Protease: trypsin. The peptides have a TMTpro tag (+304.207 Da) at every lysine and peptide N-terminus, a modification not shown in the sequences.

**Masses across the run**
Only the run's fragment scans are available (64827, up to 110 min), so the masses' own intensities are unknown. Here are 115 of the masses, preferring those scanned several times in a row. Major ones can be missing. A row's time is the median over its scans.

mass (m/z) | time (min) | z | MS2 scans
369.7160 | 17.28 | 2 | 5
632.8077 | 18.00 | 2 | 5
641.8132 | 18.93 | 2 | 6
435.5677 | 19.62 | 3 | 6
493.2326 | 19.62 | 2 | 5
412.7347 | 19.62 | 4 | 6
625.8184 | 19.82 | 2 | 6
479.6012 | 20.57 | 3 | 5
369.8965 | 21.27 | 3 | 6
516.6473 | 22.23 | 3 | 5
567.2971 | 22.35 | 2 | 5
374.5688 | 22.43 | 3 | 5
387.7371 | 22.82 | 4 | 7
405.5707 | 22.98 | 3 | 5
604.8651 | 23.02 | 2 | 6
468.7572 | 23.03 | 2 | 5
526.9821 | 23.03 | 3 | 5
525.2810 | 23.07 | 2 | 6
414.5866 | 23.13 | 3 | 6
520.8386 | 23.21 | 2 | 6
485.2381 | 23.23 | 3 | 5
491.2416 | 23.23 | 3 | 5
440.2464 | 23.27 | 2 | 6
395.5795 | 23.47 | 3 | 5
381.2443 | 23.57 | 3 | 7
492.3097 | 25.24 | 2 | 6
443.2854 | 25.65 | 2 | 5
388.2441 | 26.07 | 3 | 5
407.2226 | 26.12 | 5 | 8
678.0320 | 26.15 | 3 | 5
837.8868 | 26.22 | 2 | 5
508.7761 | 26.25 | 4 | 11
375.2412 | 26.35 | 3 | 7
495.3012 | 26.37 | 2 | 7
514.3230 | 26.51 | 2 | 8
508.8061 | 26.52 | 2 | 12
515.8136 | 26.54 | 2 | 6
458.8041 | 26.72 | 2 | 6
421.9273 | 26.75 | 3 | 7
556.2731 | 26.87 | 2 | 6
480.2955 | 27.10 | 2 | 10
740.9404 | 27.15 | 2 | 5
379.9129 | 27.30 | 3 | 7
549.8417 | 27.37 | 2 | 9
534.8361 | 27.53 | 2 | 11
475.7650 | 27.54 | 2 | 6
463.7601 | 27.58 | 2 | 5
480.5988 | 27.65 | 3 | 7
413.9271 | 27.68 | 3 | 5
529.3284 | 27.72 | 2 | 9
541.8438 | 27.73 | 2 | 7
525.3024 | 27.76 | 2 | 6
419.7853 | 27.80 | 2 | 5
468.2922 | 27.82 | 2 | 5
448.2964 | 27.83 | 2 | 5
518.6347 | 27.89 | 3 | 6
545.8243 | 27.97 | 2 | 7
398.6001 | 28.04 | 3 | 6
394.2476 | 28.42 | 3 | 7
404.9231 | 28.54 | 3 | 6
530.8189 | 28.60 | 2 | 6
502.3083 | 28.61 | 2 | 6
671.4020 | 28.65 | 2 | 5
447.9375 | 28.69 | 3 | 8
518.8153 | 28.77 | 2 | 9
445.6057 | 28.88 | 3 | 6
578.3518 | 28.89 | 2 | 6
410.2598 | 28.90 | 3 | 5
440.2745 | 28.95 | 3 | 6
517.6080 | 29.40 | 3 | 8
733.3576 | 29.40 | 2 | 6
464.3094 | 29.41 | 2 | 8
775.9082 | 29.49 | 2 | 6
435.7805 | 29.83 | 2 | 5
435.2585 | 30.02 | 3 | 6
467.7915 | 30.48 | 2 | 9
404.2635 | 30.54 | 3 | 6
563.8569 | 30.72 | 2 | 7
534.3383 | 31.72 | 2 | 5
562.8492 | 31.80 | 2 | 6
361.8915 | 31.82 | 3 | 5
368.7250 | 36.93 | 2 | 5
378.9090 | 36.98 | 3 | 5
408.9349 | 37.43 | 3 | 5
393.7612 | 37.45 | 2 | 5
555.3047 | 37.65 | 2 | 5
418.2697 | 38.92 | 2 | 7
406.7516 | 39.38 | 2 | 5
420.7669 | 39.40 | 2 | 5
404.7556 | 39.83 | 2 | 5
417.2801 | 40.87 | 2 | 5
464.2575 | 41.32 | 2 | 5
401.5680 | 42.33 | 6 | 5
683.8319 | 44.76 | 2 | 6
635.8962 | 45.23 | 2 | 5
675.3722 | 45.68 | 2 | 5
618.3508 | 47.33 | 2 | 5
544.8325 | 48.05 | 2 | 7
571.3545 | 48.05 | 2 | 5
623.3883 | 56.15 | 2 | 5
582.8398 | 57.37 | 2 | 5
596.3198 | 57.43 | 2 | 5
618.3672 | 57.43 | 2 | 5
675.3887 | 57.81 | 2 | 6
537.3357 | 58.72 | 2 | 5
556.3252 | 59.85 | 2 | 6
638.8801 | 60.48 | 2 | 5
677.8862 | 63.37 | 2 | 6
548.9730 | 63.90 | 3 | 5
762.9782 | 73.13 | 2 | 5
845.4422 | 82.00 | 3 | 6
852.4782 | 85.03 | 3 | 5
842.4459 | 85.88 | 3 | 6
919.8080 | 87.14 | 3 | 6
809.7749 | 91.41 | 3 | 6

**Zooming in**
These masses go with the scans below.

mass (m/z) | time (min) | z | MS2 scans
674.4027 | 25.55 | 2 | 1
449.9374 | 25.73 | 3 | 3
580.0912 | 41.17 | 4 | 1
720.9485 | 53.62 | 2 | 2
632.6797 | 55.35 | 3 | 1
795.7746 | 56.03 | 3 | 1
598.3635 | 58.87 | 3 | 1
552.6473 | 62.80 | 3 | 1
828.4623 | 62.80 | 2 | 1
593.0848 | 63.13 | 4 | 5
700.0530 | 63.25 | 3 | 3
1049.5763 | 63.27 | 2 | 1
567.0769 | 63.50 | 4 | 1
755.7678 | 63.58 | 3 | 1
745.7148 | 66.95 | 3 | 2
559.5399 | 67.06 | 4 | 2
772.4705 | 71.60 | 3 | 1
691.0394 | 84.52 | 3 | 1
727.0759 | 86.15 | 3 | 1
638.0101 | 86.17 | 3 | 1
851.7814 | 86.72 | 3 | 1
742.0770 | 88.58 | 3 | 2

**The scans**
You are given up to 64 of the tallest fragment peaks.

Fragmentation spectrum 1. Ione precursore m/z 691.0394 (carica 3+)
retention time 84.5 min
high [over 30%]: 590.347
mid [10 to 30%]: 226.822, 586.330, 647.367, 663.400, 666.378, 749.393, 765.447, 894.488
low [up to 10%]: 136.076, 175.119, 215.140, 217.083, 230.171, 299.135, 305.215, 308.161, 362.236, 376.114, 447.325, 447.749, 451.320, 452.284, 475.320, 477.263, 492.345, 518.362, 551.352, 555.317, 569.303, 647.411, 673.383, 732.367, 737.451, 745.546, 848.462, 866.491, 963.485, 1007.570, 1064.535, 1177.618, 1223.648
Labelled peaks:
mz,ion
175.119,y1
586.330,y5
749.393,y6
848.462,y7
963.485,y8
1064.535,y9
1177.618,y10
452.284,b1
551.352,b2
666.378,b3
765.447,b4
894.488,b5
1007.570,b6
1223.648,b8
569.303,y5-NH3
732.367,y6-NH3
737.451,a4
866.491,a5
299.135,internal PNS
136.076,imm. Y
305.215,cleaved tag
Rank 1: FVDVEITDVYPNSLR - very high, 99%

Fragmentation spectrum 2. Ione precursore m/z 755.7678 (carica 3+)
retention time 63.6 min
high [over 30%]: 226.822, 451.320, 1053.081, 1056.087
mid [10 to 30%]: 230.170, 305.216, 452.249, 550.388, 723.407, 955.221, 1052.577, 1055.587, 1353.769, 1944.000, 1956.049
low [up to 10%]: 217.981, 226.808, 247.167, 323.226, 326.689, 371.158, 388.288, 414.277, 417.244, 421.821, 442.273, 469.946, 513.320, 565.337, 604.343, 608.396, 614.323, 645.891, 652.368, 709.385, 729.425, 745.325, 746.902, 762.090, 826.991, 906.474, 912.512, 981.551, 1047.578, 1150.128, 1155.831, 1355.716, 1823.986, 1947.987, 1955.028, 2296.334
Labelled peaks:
mz,ion
417.244,y3
729.425,y6
645.891,y8++
1823.986,y13
912.512,y13++
442.273,b1
614.323,b3
981.551,b12++
414.277,a1
305.216,cleaved tag
Rank 1: HGDFTIKEAQLLER - high, 90%

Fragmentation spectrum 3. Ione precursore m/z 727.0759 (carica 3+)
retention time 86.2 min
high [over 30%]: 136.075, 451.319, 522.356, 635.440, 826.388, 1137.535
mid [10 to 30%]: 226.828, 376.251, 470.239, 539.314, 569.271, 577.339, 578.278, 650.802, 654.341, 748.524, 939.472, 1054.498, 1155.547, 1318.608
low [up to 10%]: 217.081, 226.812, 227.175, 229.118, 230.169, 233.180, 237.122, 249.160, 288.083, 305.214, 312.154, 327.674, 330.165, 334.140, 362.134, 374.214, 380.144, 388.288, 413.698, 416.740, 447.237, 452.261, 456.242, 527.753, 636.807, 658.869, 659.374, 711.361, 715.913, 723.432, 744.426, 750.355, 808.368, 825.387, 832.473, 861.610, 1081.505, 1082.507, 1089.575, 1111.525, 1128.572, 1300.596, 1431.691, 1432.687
Labelled peaks:
mz,ion
451.319,y1
522.356,y2
635.440,y3
748.524,y4
861.610,y5
376.251,b1
539.314,b2
654.341,b3
711.361,b4
826.388,b5
939.472,b6
1054.498,b7
1155.547,b8
1318.608,b9
1431.691,b10
1137.535,b8-H2O
1300.596,b9-H2O
217.081,internal DT
227.175,internal IL
229.118,internal DI
288.083,internal DGD
312.154,internal IDT-H2O
330.165,internal IDT
362.134,internal DTY-H2O
380.144,internal DTY
136.075,imm. Y
305.214,cleaved tag
1432.687,b10 13C
Rank 1: AYDGDIDTYILLAK - very high, 99%

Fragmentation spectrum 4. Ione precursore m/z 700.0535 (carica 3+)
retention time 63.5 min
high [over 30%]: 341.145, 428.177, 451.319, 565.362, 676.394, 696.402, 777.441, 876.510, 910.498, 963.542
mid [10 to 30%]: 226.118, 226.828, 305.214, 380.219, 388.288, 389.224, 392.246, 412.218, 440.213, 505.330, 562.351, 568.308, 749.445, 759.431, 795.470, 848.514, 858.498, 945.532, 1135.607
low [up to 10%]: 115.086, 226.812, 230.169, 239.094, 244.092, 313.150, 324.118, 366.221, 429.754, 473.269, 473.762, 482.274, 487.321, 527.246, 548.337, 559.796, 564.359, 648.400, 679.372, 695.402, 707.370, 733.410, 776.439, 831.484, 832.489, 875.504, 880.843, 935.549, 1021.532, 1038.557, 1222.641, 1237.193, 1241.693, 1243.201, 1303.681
Labelled peaks:
mz,ion
451.319,y1
565.362,y2
696.402,y3
795.470,y4
910.498,y5
1038.557,y6
1135.607,y7
568.308,y7++
1222.641,y8
392.246,b1
505.330,b2
562.351,b3
676.394,b4
777.441,b5
876.510,b6
963.542,b7
1303.681,b10
548.337,y2-NH3
679.372,y3-NH3
1021.532,y6-NH3
559.796,y7-NH3++
487.321,b2-H2O
759.431,b5-H2O
858.498,b6-H2O
945.532,b7-H2O
648.400,a4
749.445,a5
848.514,a6
935.549,a7
226.118,internal PQ
244.092,internal QD
313.150,internal SPQ
341.145,internal PQD
412.218,internal VSPQ
428.177,internal SPQD
440.213,internal PQDV
305.214,cleaved tag
Rank 1: SIGNTVSPQDVMNK - very high, 99%

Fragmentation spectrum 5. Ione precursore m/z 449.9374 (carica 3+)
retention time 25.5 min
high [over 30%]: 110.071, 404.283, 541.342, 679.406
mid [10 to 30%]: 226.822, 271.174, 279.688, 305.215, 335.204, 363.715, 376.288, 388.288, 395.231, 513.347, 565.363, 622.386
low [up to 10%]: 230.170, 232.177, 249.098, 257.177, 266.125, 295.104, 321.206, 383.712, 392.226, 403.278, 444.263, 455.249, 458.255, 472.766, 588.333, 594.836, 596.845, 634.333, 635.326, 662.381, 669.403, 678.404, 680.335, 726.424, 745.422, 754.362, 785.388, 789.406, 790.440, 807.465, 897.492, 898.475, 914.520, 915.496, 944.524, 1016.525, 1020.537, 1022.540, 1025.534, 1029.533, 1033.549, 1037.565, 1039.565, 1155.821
Labelled peaks:
mz,ion
565.363,y2
622.386,y3
679.406,y4
807.465,y5
944.524,y6
472.766,y6++
404.283,b1
541.342,b2
271.174,b2++
669.403,b3
335.204,b3++
726.424,b4
363.715,b4++
392.226,b5++
897.492,b6
662.381,y4-NH3
790.440,y5-NH3
383.712,b5-NH3++
376.288,a1
513.347,a2
444.263,p-NH3+++
266.125,internal HQ
110.071,imm. H
305.215,cleaved tag
Rank 1: VHQGGNK - very high, 99%

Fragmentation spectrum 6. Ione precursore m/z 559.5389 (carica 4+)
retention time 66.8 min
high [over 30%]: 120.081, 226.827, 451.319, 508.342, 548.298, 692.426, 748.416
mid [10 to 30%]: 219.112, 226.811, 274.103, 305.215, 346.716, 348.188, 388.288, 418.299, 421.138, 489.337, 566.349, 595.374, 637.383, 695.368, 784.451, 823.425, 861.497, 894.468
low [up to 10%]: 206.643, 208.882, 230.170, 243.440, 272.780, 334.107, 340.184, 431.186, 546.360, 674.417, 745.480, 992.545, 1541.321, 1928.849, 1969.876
Labelled peaks:
mz,ion
451.319,y1
508.342,y2
595.374,y3
692.426,y4
346.716,y4++
418.299,b1
489.337,b2
546.360,b3
748.416,b5
861.497,b6
992.545,b7
674.417,y4-H2O
274.103,internal SDA
421.138,internal M(ox)SDA
305.215,cleaved tag
Rank 1: IAGSDIMM(ox)SDAMPSGK - low, 50%; IAGSDIMMSDAM(ox)PSGK - low, 45%
These differ only in where the modification sits.
Likely co-fragmented peptide: DAGFQAFADK [z=3] - b3 548.298, y2 566.349, y3 637.383, b4 695.368, y4 784.451, b5 823.425, b6 894.468

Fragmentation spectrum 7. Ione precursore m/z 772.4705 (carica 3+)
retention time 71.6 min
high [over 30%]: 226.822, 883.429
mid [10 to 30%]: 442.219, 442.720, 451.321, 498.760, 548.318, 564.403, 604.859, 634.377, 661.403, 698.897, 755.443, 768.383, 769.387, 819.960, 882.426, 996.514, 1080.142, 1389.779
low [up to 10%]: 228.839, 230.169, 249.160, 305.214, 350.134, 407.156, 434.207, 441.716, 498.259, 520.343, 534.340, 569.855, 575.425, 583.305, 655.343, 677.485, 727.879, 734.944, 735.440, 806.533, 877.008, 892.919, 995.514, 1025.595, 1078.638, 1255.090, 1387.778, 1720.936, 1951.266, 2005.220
Labelled peaks:
mz,ion
451.321,y1
564.403,y2
677.485,y3
806.533,y4
534.340,b5++
569.855,b6++
634.377,b7++
698.897,b8++
755.443,b9++
819.960,b10++
1389.779,y10-NH3
305.214,cleaved tag
Rank 1: KATSAAEEIEILK - very high, 99%

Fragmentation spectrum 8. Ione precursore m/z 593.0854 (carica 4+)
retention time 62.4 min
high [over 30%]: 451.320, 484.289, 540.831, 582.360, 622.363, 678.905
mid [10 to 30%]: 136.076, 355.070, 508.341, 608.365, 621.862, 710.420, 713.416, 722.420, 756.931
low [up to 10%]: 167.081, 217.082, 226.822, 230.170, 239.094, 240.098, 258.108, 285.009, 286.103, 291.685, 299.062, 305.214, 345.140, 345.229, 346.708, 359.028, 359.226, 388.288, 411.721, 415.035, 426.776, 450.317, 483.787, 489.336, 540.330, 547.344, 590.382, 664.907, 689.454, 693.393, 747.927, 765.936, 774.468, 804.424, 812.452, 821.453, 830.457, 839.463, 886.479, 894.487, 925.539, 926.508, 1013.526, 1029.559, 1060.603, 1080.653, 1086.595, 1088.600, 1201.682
Labelled peaks:
mz,ion
451.320,y1
582.360,y2
291.685,y2++
710.420,y3
839.463,y4
1013.526,y6
426.776,b2++
484.289,b3++
1080.653,b4
540.831,b4++
622.363,b5++
678.905,b6++
722.420,b7++
765.936,b8++
830.457,b9++
894.487,b10++
693.393,y3-NH3
821.453,y4-H2O
411.721,y4-NH3++
713.416,b7-H2O++
756.931,b8-H2O++
217.082,internal SE
240.098,internal EQ-H2O
258.108,internal EQ
345.140,internal SEQ
136.076,imm. Y
305.214,cleaved tag
Rank 1: KDDLYLSSEQMK - very high, 99%

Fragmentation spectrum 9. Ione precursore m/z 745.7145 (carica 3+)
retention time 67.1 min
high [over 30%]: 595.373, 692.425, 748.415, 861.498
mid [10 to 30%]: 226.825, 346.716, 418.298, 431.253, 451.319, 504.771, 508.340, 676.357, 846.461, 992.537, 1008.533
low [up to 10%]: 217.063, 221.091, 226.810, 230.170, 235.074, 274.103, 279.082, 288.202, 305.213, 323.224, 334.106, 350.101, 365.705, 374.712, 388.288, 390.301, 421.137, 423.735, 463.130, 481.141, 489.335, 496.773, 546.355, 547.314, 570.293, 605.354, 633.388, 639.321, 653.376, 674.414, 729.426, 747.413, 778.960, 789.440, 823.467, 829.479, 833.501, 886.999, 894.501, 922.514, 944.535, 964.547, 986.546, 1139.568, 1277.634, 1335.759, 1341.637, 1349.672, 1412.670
Labelled peaks:
mz,ion
451.319,y1
508.340,y2
595.373,y3
692.425,y4
346.716,y4++
823.467,y5
894.501,y6
418.298,b1
489.335,b2
546.355,b3
633.388,b4
748.415,b5
861.498,b6
992.537,b7
1139.568,b8
1341.637,b10
1412.670,b11
674.414,y4-H2O
1277.634,b10-CH4SO
390.301,a1
833.501,a6
964.547,a7
217.063,internal M(ox)S-H2O
235.074,internal M(ox)S
274.103,internal SDA
279.082,internal MM(ox)
350.101,internal M(ox)SD
421.137,internal M(ox)SDA
481.141,internal MM(ox)SD
305.213,cleaved tag
Rank 1: IAGSDIMM(ox)SDAMPSGK - moderate, 70%; IAGSDIM(ox)MSDAMPSGK - very low, 30%
These differ only in where the modification sits.

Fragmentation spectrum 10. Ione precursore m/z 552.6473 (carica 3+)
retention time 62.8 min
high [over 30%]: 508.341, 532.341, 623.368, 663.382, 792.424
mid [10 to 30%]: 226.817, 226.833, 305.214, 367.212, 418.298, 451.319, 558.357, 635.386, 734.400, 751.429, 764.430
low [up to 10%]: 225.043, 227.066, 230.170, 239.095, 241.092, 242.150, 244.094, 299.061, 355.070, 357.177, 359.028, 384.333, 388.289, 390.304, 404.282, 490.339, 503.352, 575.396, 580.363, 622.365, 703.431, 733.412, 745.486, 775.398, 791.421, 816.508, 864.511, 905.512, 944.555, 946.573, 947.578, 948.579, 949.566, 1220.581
Labelled peaks:
mz,ion
451.319,y1
508.341,y2
623.368,y3
751.429,y4
864.511,y5
418.298,b1
532.341,b2
663.382,b3
792.424,b4
905.512,b5
733.412,y4-H2O
734.400,y4-NH3
367.212,y4-H2O++
775.398,b4-NH3
390.304,a1
635.386,a3
764.430,a4
242.150,internal IQ
244.094,internal QD
357.177,internal IQD
305.214,cleaved tag
Rank 1: LNMEIQDGK - very high, 99%

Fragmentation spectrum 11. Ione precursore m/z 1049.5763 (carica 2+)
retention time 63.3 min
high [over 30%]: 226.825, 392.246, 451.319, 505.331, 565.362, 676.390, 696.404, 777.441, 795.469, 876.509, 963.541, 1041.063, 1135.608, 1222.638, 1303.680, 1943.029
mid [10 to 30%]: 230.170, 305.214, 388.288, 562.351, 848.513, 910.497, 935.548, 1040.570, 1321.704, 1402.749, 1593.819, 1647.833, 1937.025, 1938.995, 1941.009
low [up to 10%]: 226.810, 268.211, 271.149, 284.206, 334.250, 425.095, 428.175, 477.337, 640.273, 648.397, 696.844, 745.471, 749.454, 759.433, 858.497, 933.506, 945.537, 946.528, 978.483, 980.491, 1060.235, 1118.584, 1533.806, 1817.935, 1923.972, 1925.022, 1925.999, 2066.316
The same neutral mass as scan 4, in a different charge state and at about the same time. Recurring here: that scan's b10, y1, y2, y3, y4, y5, y7 and y8.
Labelled peaks:
mz,ion
451.319,y1
565.362,y2
696.404,y3
795.469,y4
910.497,y5
1135.608,y7
1222.638,y8
1321.704,y9
1593.819,y12
392.246,b1
505.331,b2
562.351,b3
676.390,b4
777.441,b5
876.509,b6
963.541,b7
1303.680,b10
1402.749,b11
1647.833,b13
1118.584,y7-NH3
759.433,b5-H2O
858.497,b6-H2O
945.537,b7-H2O
477.337,a2
648.397,a4
848.513,a6
935.548,a7
1040.570,p-H2O++
1041.063,p-NH3++
428.175,internal SPQD
305.214,cleaved tag
Rank 1: SIGNTVSPQDVMNK - very high, 99%

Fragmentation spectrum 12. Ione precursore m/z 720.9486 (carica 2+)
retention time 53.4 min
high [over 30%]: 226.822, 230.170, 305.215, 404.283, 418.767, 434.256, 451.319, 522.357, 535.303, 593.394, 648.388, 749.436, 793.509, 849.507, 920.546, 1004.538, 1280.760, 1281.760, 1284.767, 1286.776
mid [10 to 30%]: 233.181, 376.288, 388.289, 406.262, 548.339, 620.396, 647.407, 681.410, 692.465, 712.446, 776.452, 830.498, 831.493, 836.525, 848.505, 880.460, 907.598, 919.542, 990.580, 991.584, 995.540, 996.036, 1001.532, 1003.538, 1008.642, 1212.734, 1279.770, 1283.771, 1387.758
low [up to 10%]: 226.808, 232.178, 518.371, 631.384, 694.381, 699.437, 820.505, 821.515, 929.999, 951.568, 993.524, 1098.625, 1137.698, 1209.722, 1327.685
Labelled peaks:
mz,ion
451.319,y1
522.357,y2
593.394,y3
692.465,y4
793.509,y5
434.256,b1
535.303,b2
648.388,b3
749.436,b4
848.505,b5
919.542,b6
990.580,b7
830.498,b5-H2O
406.262,a1
620.396,a3
820.505,a5
305.215,cleaved tag
Rank 1: ETITVAAK - very high, 99%

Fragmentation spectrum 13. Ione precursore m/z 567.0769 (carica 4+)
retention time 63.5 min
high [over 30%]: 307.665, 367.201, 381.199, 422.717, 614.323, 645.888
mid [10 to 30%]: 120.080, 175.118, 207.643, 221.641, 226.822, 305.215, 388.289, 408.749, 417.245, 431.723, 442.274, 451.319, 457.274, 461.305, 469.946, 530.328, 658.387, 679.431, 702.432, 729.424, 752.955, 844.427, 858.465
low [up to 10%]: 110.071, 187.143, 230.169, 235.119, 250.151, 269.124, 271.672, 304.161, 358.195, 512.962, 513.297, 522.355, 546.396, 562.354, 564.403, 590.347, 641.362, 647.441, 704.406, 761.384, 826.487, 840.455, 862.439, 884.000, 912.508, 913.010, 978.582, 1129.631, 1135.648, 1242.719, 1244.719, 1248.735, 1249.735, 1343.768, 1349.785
Same neutral mass as scan 2, in a different charge state and at about the same time. The peaks in common include scan 2's b1, b3, y3, y6, y8++ and y13++.
Labelled peaks:
mz,ion
175.118,y1
304.161,y2
417.245,y3
530.328,y4
658.387,y5
729.424,y6
858.465,y7
645.888,y8++
702.432,y9++
752.955,y10++
826.487,y11++
884.000,y12++
912.508,y13++
442.274,b1
221.641,b1++
250.151,b2++
614.323,b3
307.665,b3++
761.384,b4
381.199,b4++
862.439,b5
431.723,b5++
704.406,b7++
469.946,b7+++
512.962,b8+++
513.297,y4-NH3
641.362,y5-NH3
840.455,y7-H2O
844.427,b5-H2O
422.717,b5-H2O++
546.396,internal IK
562.354,internal KE
647.441,internal TIK
110.071,imm. H
120.080,imm. F
305.215,cleaved tag
913.010,y13++ 13C
Rank 1: HGDFTIKEAQLLER - very high, 99%

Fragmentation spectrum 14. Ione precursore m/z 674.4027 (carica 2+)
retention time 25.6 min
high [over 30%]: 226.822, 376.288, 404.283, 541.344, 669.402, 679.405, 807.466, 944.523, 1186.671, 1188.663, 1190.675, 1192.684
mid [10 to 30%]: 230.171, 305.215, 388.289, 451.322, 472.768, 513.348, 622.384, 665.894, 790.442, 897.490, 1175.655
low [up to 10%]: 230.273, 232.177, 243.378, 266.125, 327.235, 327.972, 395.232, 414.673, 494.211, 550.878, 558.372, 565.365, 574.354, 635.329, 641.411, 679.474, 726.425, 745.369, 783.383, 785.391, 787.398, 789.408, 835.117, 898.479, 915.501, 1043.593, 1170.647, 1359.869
Same neutral mass as scan 5, at another charge and at about the same time. Shared peaks include that scan's b4, b6, y2, y3, y4, y5, y6 and y6++.
Labelled peaks:
mz,ion
451.322,y1
565.365,y2
622.384,y3
679.405,y4
807.466,y5
944.523,y6
472.768,y6++
404.283,b1
541.344,b2
669.402,b3
726.425,b4
897.490,b6
790.442,y5-NH3
376.288,a1
513.348,a2
641.411,a3
665.894,p-NH3++
266.125,internal HQ
305.215,cleaved tag
Rank 1: VHQGGNK - very high, 99%

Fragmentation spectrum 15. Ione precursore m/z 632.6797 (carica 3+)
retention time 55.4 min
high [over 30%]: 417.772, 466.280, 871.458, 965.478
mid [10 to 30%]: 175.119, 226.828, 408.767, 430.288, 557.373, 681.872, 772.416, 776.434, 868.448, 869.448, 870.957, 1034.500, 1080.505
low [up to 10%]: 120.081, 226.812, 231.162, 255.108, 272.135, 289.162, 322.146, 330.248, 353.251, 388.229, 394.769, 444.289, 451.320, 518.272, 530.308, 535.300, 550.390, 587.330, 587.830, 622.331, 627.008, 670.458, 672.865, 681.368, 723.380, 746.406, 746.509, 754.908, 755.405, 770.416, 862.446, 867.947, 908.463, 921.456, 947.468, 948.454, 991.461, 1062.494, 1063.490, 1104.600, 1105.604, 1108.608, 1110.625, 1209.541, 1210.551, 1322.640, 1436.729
Labelled peaks:
mz,ion
175.119,y1
289.162,y2
388.229,y3
535.300,y4
622.331,y5
723.380,y6
908.463,y8
965.478,y9
1080.505,y10
1209.541,y11
1322.640,y12
231.162,b1++
408.767,b4++
466.280,b5++
530.308,b7++
587.330,b8++
681.368,b10++
754.908,b11++
272.135,y2-NH3
518.272,y4-NH3
947.468,y9-H2O
948.454,y9-NH3
1062.494,y10-H2O
1063.490,y10-NH3
557.373,b2-NH3
670.458,b3-NH3
672.865,b10-NH3++
627.008,p-NH3+++
120.081,imm. F
587.830,b8++ 13C
681.872,b10++ 13C
755.405,b11++ 13C
1210.551,y11 13C
Rank 1: RLLEN(deam)GANTSFVNR - very high, 99%

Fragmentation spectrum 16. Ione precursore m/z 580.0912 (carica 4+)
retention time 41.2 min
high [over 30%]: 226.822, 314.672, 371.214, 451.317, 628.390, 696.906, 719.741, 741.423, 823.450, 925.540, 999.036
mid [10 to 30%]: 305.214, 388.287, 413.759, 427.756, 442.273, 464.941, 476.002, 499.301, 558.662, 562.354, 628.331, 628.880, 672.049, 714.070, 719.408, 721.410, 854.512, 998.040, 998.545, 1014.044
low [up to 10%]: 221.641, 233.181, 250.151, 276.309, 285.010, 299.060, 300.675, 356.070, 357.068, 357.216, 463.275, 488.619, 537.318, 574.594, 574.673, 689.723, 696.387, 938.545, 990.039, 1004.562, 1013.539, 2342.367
Labelled peaks:
mz,ion
451.317,y1
823.450,y4
696.906,y6++
464.941,y6+++
488.619,y7+++
938.545,y11++
442.273,b1
221.641,b1++
499.301,b2
250.151,b2++
628.331,b3
314.672,b3++
741.423,b4
371.214,b4++
854.512,b5
427.756,b5++
925.540,b6
463.275,b6++
537.318,b9+++
562.354,y2-NH3
305.214,cleaved tag
Rank 1: HGELLAHKDEQK - very high, 99%

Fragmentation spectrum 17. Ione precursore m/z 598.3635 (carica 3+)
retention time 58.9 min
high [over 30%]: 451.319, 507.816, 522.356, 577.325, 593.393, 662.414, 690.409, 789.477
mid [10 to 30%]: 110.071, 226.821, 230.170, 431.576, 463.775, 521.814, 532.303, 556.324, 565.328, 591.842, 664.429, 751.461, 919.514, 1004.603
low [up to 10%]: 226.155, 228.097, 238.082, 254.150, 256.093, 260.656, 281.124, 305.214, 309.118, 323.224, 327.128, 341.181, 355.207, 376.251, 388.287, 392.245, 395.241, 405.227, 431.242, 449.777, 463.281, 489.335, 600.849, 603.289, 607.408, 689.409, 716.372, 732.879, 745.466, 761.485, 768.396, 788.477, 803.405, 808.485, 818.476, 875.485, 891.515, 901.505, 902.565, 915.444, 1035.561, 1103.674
Labelled peaks:
mz,ion
451.319,y1
522.356,y2
593.393,y3
664.429,y4
751.461,y5
808.485,y6
891.515,y7
1004.603,y8
1103.674,y9
392.245,b1
463.281,b2
577.325,b4
690.409,b5
789.477,b6
902.565,b7
662.414,a5
761.485,a6
228.097,internal T(-h2o)GS
254.150,internal LT(-h2o)G
341.181,internal LT(-h2o)GS
305.214,cleaved tag
Rank 1: SAGGIVLT(-h2o)GSAAAK - high, 90%

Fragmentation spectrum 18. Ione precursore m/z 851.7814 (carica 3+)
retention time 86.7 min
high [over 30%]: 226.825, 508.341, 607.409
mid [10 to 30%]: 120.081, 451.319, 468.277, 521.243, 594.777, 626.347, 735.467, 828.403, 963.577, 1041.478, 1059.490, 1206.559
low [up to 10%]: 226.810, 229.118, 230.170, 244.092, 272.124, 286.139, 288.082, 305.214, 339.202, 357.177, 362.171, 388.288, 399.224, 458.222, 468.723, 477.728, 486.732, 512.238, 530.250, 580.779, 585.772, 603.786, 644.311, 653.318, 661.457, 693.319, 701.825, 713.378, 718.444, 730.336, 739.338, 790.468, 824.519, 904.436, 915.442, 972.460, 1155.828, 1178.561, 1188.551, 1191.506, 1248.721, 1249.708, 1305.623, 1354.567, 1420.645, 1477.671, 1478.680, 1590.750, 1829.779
Labelled peaks:
mz,ion
451.319,y1
508.341,y2
607.409,y3
735.467,y4
963.577,y6
1248.721,y9
468.277,b1
626.347,b3
713.378,b4
828.403,b5
915.442,b6
972.460,b7
1059.490,b8
1206.559,b9
1305.623,b10
1420.645,b11
1477.671,b12
1590.750,b13
718.444,y4-NH3
1041.478,b8-H2O
1188.551,b9-H2O
1178.561,a9
229.118,internal LD
244.092,internal DQ
272.124,internal VN(deam)G
286.139,internal N(deam)GL
357.177,internal LDQ
362.171,internal FVN(deam)
399.224,internal N(deam)GLL
120.081,imm. F
305.214,cleaved tag
1478.680,b12 13C
Rank 1: YGTSDSGSFVN(deam)GLLDQVGK - very high, 98%

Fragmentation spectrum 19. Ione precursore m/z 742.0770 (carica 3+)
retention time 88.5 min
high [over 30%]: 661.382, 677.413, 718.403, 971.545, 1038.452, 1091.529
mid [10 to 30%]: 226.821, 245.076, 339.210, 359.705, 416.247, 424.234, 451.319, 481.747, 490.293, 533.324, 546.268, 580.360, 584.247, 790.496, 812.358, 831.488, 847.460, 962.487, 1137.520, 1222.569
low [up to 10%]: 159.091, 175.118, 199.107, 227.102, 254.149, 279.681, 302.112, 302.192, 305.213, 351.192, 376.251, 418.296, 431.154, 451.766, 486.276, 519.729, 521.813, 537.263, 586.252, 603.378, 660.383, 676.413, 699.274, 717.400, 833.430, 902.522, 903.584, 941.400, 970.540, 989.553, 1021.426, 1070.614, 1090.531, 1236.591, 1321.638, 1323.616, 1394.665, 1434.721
Labelled peaks:
mz,ion
451.319,y1
580.360,y2
677.413,y3
339.210,y3++
790.496,y4
903.584,y5
418.296,b1
533.324,b2
661.382,b3
847.460,b4
962.487,b5
1091.529,b6
1222.569,b7
1321.638,b8
1434.721,b9
660.383,y3-NH3
199.107,internal PE-CO
227.102,internal PE
245.076,internal DE
302.112,internal WD
431.154,internal WDE
159.091,imm. W
305.213,cleaved tag
Rank 1: LDQWDEMVLLPEK - very high, 99%
Likely co-fragmented peptide: ANLDLASVVPELDMYDR [z=3] - y1 175.118, b2 490.293, y4 584.247, b3 603.378, y5 699.274, b4 718.403, y6 812.358, b5 831.488, b6 902.522, y7 941.400, b7 989.553, y8 1038.452, y9 1137.520, y10 1236.591, y11 1323.616, y12 1394.665

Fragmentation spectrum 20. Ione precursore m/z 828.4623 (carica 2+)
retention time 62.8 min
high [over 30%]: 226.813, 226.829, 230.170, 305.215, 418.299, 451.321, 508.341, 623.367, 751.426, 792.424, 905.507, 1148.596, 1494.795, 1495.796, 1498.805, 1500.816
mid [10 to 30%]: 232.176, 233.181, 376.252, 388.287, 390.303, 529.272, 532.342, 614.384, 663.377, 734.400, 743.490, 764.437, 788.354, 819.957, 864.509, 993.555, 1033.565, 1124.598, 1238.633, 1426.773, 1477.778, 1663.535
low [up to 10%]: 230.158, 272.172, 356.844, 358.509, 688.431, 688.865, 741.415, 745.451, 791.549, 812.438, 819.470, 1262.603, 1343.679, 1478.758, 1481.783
The same neutral mass as scan 10, at another charge and at about the same time. Recurring here: scan 10's b3, b4, b5, y1, y2, y3, y4 and y5.
Labelled peaks:
mz,ion
451.321,y1
508.341,y2
623.367,y3
751.426,y4
864.509,y5
993.555,y6
1124.598,y7
1238.633,y8
418.299,b1
532.342,b2
663.377,b3
792.424,b4
905.507,b5
1033.565,b6
1148.596,b7
734.400,y4-NH3
390.303,a1
819.470,p-H2O++
819.957,p-NH3++
305.215,cleaved tag
Rank 1: LNMEIQDGK - high, 90%

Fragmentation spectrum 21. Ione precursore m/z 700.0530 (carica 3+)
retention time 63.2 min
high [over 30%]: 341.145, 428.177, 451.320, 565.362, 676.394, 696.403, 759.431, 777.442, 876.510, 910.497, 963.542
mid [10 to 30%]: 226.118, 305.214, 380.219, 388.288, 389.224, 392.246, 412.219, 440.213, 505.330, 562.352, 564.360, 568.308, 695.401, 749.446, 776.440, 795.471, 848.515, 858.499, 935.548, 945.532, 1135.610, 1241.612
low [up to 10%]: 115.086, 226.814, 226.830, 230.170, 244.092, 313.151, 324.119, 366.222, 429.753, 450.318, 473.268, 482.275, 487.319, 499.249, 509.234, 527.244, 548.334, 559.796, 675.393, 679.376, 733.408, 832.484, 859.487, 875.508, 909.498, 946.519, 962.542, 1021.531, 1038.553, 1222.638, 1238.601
Same neutral mass as scan 11, at another charge and at about the same time. The peaks in common include scan 11's b7, y1, y2, y3, y4, y5, y7 and y8.
Labelled peaks:
mz,ion
451.320,y1
565.362,y2
696.403,y3
795.471,y4
910.497,y5
1038.553,y6
1135.610,y7
568.308,y7++
1222.638,y8
392.246,b1
505.330,b2
562.352,b3
676.394,b4
777.442,b5
876.510,b6
963.542,b7
548.334,y2-NH3
679.376,y3-NH3
1021.531,y6-NH3
559.796,y7-NH3++
487.319,b2-H2O
759.431,b5-H2O
858.499,b6-H2O
859.487,b6-NH3
945.532,b7-H2O
946.519,b7-NH3
749.446,a5
848.515,a6
935.548,a7
226.118,internal PQ
244.092,internal QD
313.151,internal SPQ
341.145,internal PQD
412.219,internal VSPQ
428.177,internal SPQD
440.213,internal PQDV
305.214,cleaved tag
Rank 1: SIGNTVSPQDVMNK - very high, 99%

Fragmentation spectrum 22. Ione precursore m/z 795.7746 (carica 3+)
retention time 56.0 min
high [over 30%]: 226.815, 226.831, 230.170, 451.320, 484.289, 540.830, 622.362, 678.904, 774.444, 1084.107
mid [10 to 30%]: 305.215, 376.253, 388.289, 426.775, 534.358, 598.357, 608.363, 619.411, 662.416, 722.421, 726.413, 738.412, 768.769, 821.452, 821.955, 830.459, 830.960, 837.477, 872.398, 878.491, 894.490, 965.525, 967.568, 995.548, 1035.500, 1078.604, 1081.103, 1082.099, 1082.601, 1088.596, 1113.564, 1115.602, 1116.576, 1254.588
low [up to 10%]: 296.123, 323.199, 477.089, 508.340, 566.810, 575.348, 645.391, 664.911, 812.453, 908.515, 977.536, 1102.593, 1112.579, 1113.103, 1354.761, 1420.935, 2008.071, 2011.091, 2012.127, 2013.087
Compared with scan 8, this peptide measures about 15.99 Da heavier. Shared peaks include that scan's b3++, b4++, b5++, b6++, b7++, b9++, b10++ and y1. Moved by the same mass: scan 8's y2 to 598.357, y3 to 726.413.
Labelled peaks:
mz,ion
451.320,y1
598.357,y2
726.413,y3
426.775,b2++
967.568,b3
484.289,b3++
540.830,b4++
622.362,b5++
678.904,b6++
722.421,b7++
830.459,b9++
894.490,b10++
534.358,y2-CH4SO
662.416,y3-CH4SO
878.491,y5-CH4SO
965.525,y6-CH4SO
1078.604,y7-CH4SO
1354.761,y9-CH4SO
821.452,b9-H2O++
774.444,p-CH4SO+++
305.215,cleaved tag
821.955,b9-H2O++ 13C
830.960,b9++ 13C
Rank 1: KDDLYLSSEQM(ox)K - very high, 99%

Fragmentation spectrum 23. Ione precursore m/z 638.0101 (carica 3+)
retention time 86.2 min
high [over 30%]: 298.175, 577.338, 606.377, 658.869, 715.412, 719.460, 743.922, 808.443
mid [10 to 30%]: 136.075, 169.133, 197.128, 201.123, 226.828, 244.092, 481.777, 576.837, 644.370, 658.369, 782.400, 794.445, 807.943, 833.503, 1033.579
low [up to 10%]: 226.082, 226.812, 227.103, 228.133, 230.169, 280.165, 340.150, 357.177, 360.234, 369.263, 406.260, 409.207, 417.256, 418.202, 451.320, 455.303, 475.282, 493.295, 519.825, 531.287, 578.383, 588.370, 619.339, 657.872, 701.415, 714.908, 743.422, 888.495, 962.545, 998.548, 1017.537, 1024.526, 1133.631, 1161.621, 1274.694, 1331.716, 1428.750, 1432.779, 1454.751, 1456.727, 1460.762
Labelled peaks:
mz,ion
418.202,y3
531.287,y4
644.370,y5
888.495,y7
1017.537,y8
619.339,b3
782.400,b4
1024.526,b6
1460.762,y12-H2O
406.260,a1
136.075,imm. Y
Rank 1: EQGYIEMLLLNER - high, 90%

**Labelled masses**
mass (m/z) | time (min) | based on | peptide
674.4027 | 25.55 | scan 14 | VHQGGNK
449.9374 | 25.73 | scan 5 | VHQGGNK
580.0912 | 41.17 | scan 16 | HGELLAHKDEQK
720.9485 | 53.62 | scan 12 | ETITVAAK
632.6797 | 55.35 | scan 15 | RLLEN(deam)GANTSFVNR
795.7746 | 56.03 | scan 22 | KDDLYLSSEQM(ox)K
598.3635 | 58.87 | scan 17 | SAGGIVLT(-h2o)GSAAAK
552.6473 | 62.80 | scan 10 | LNMEIQDGK
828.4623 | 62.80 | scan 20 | LNMEIQDGK
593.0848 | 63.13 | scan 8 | KDDLYLSSEQMK
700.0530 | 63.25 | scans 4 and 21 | SIGNTVSPQDVMNK
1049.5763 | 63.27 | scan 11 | SIGNTVSPQDVMNK
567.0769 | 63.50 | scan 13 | HGDFTIKEAQLLER
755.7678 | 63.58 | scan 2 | HGDFTIKEAQLLER
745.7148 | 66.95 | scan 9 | IAGSDIMM(ox)SDAMPSGK (site uncertain)
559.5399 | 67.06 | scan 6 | IAGSDIMM(ox)SDAMPSGK (site uncertain)
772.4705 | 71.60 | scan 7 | KATSAAEEIEILK
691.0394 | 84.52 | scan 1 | FVDVEITDVYPNSLR
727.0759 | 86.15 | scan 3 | AYDGDIDTYILLAK
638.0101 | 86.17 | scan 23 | EQGYIEMLLLNER
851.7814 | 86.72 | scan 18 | YGTSDSGSFVN(deam)GLLDQVGK
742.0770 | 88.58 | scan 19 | LDQWDEMVLLPEK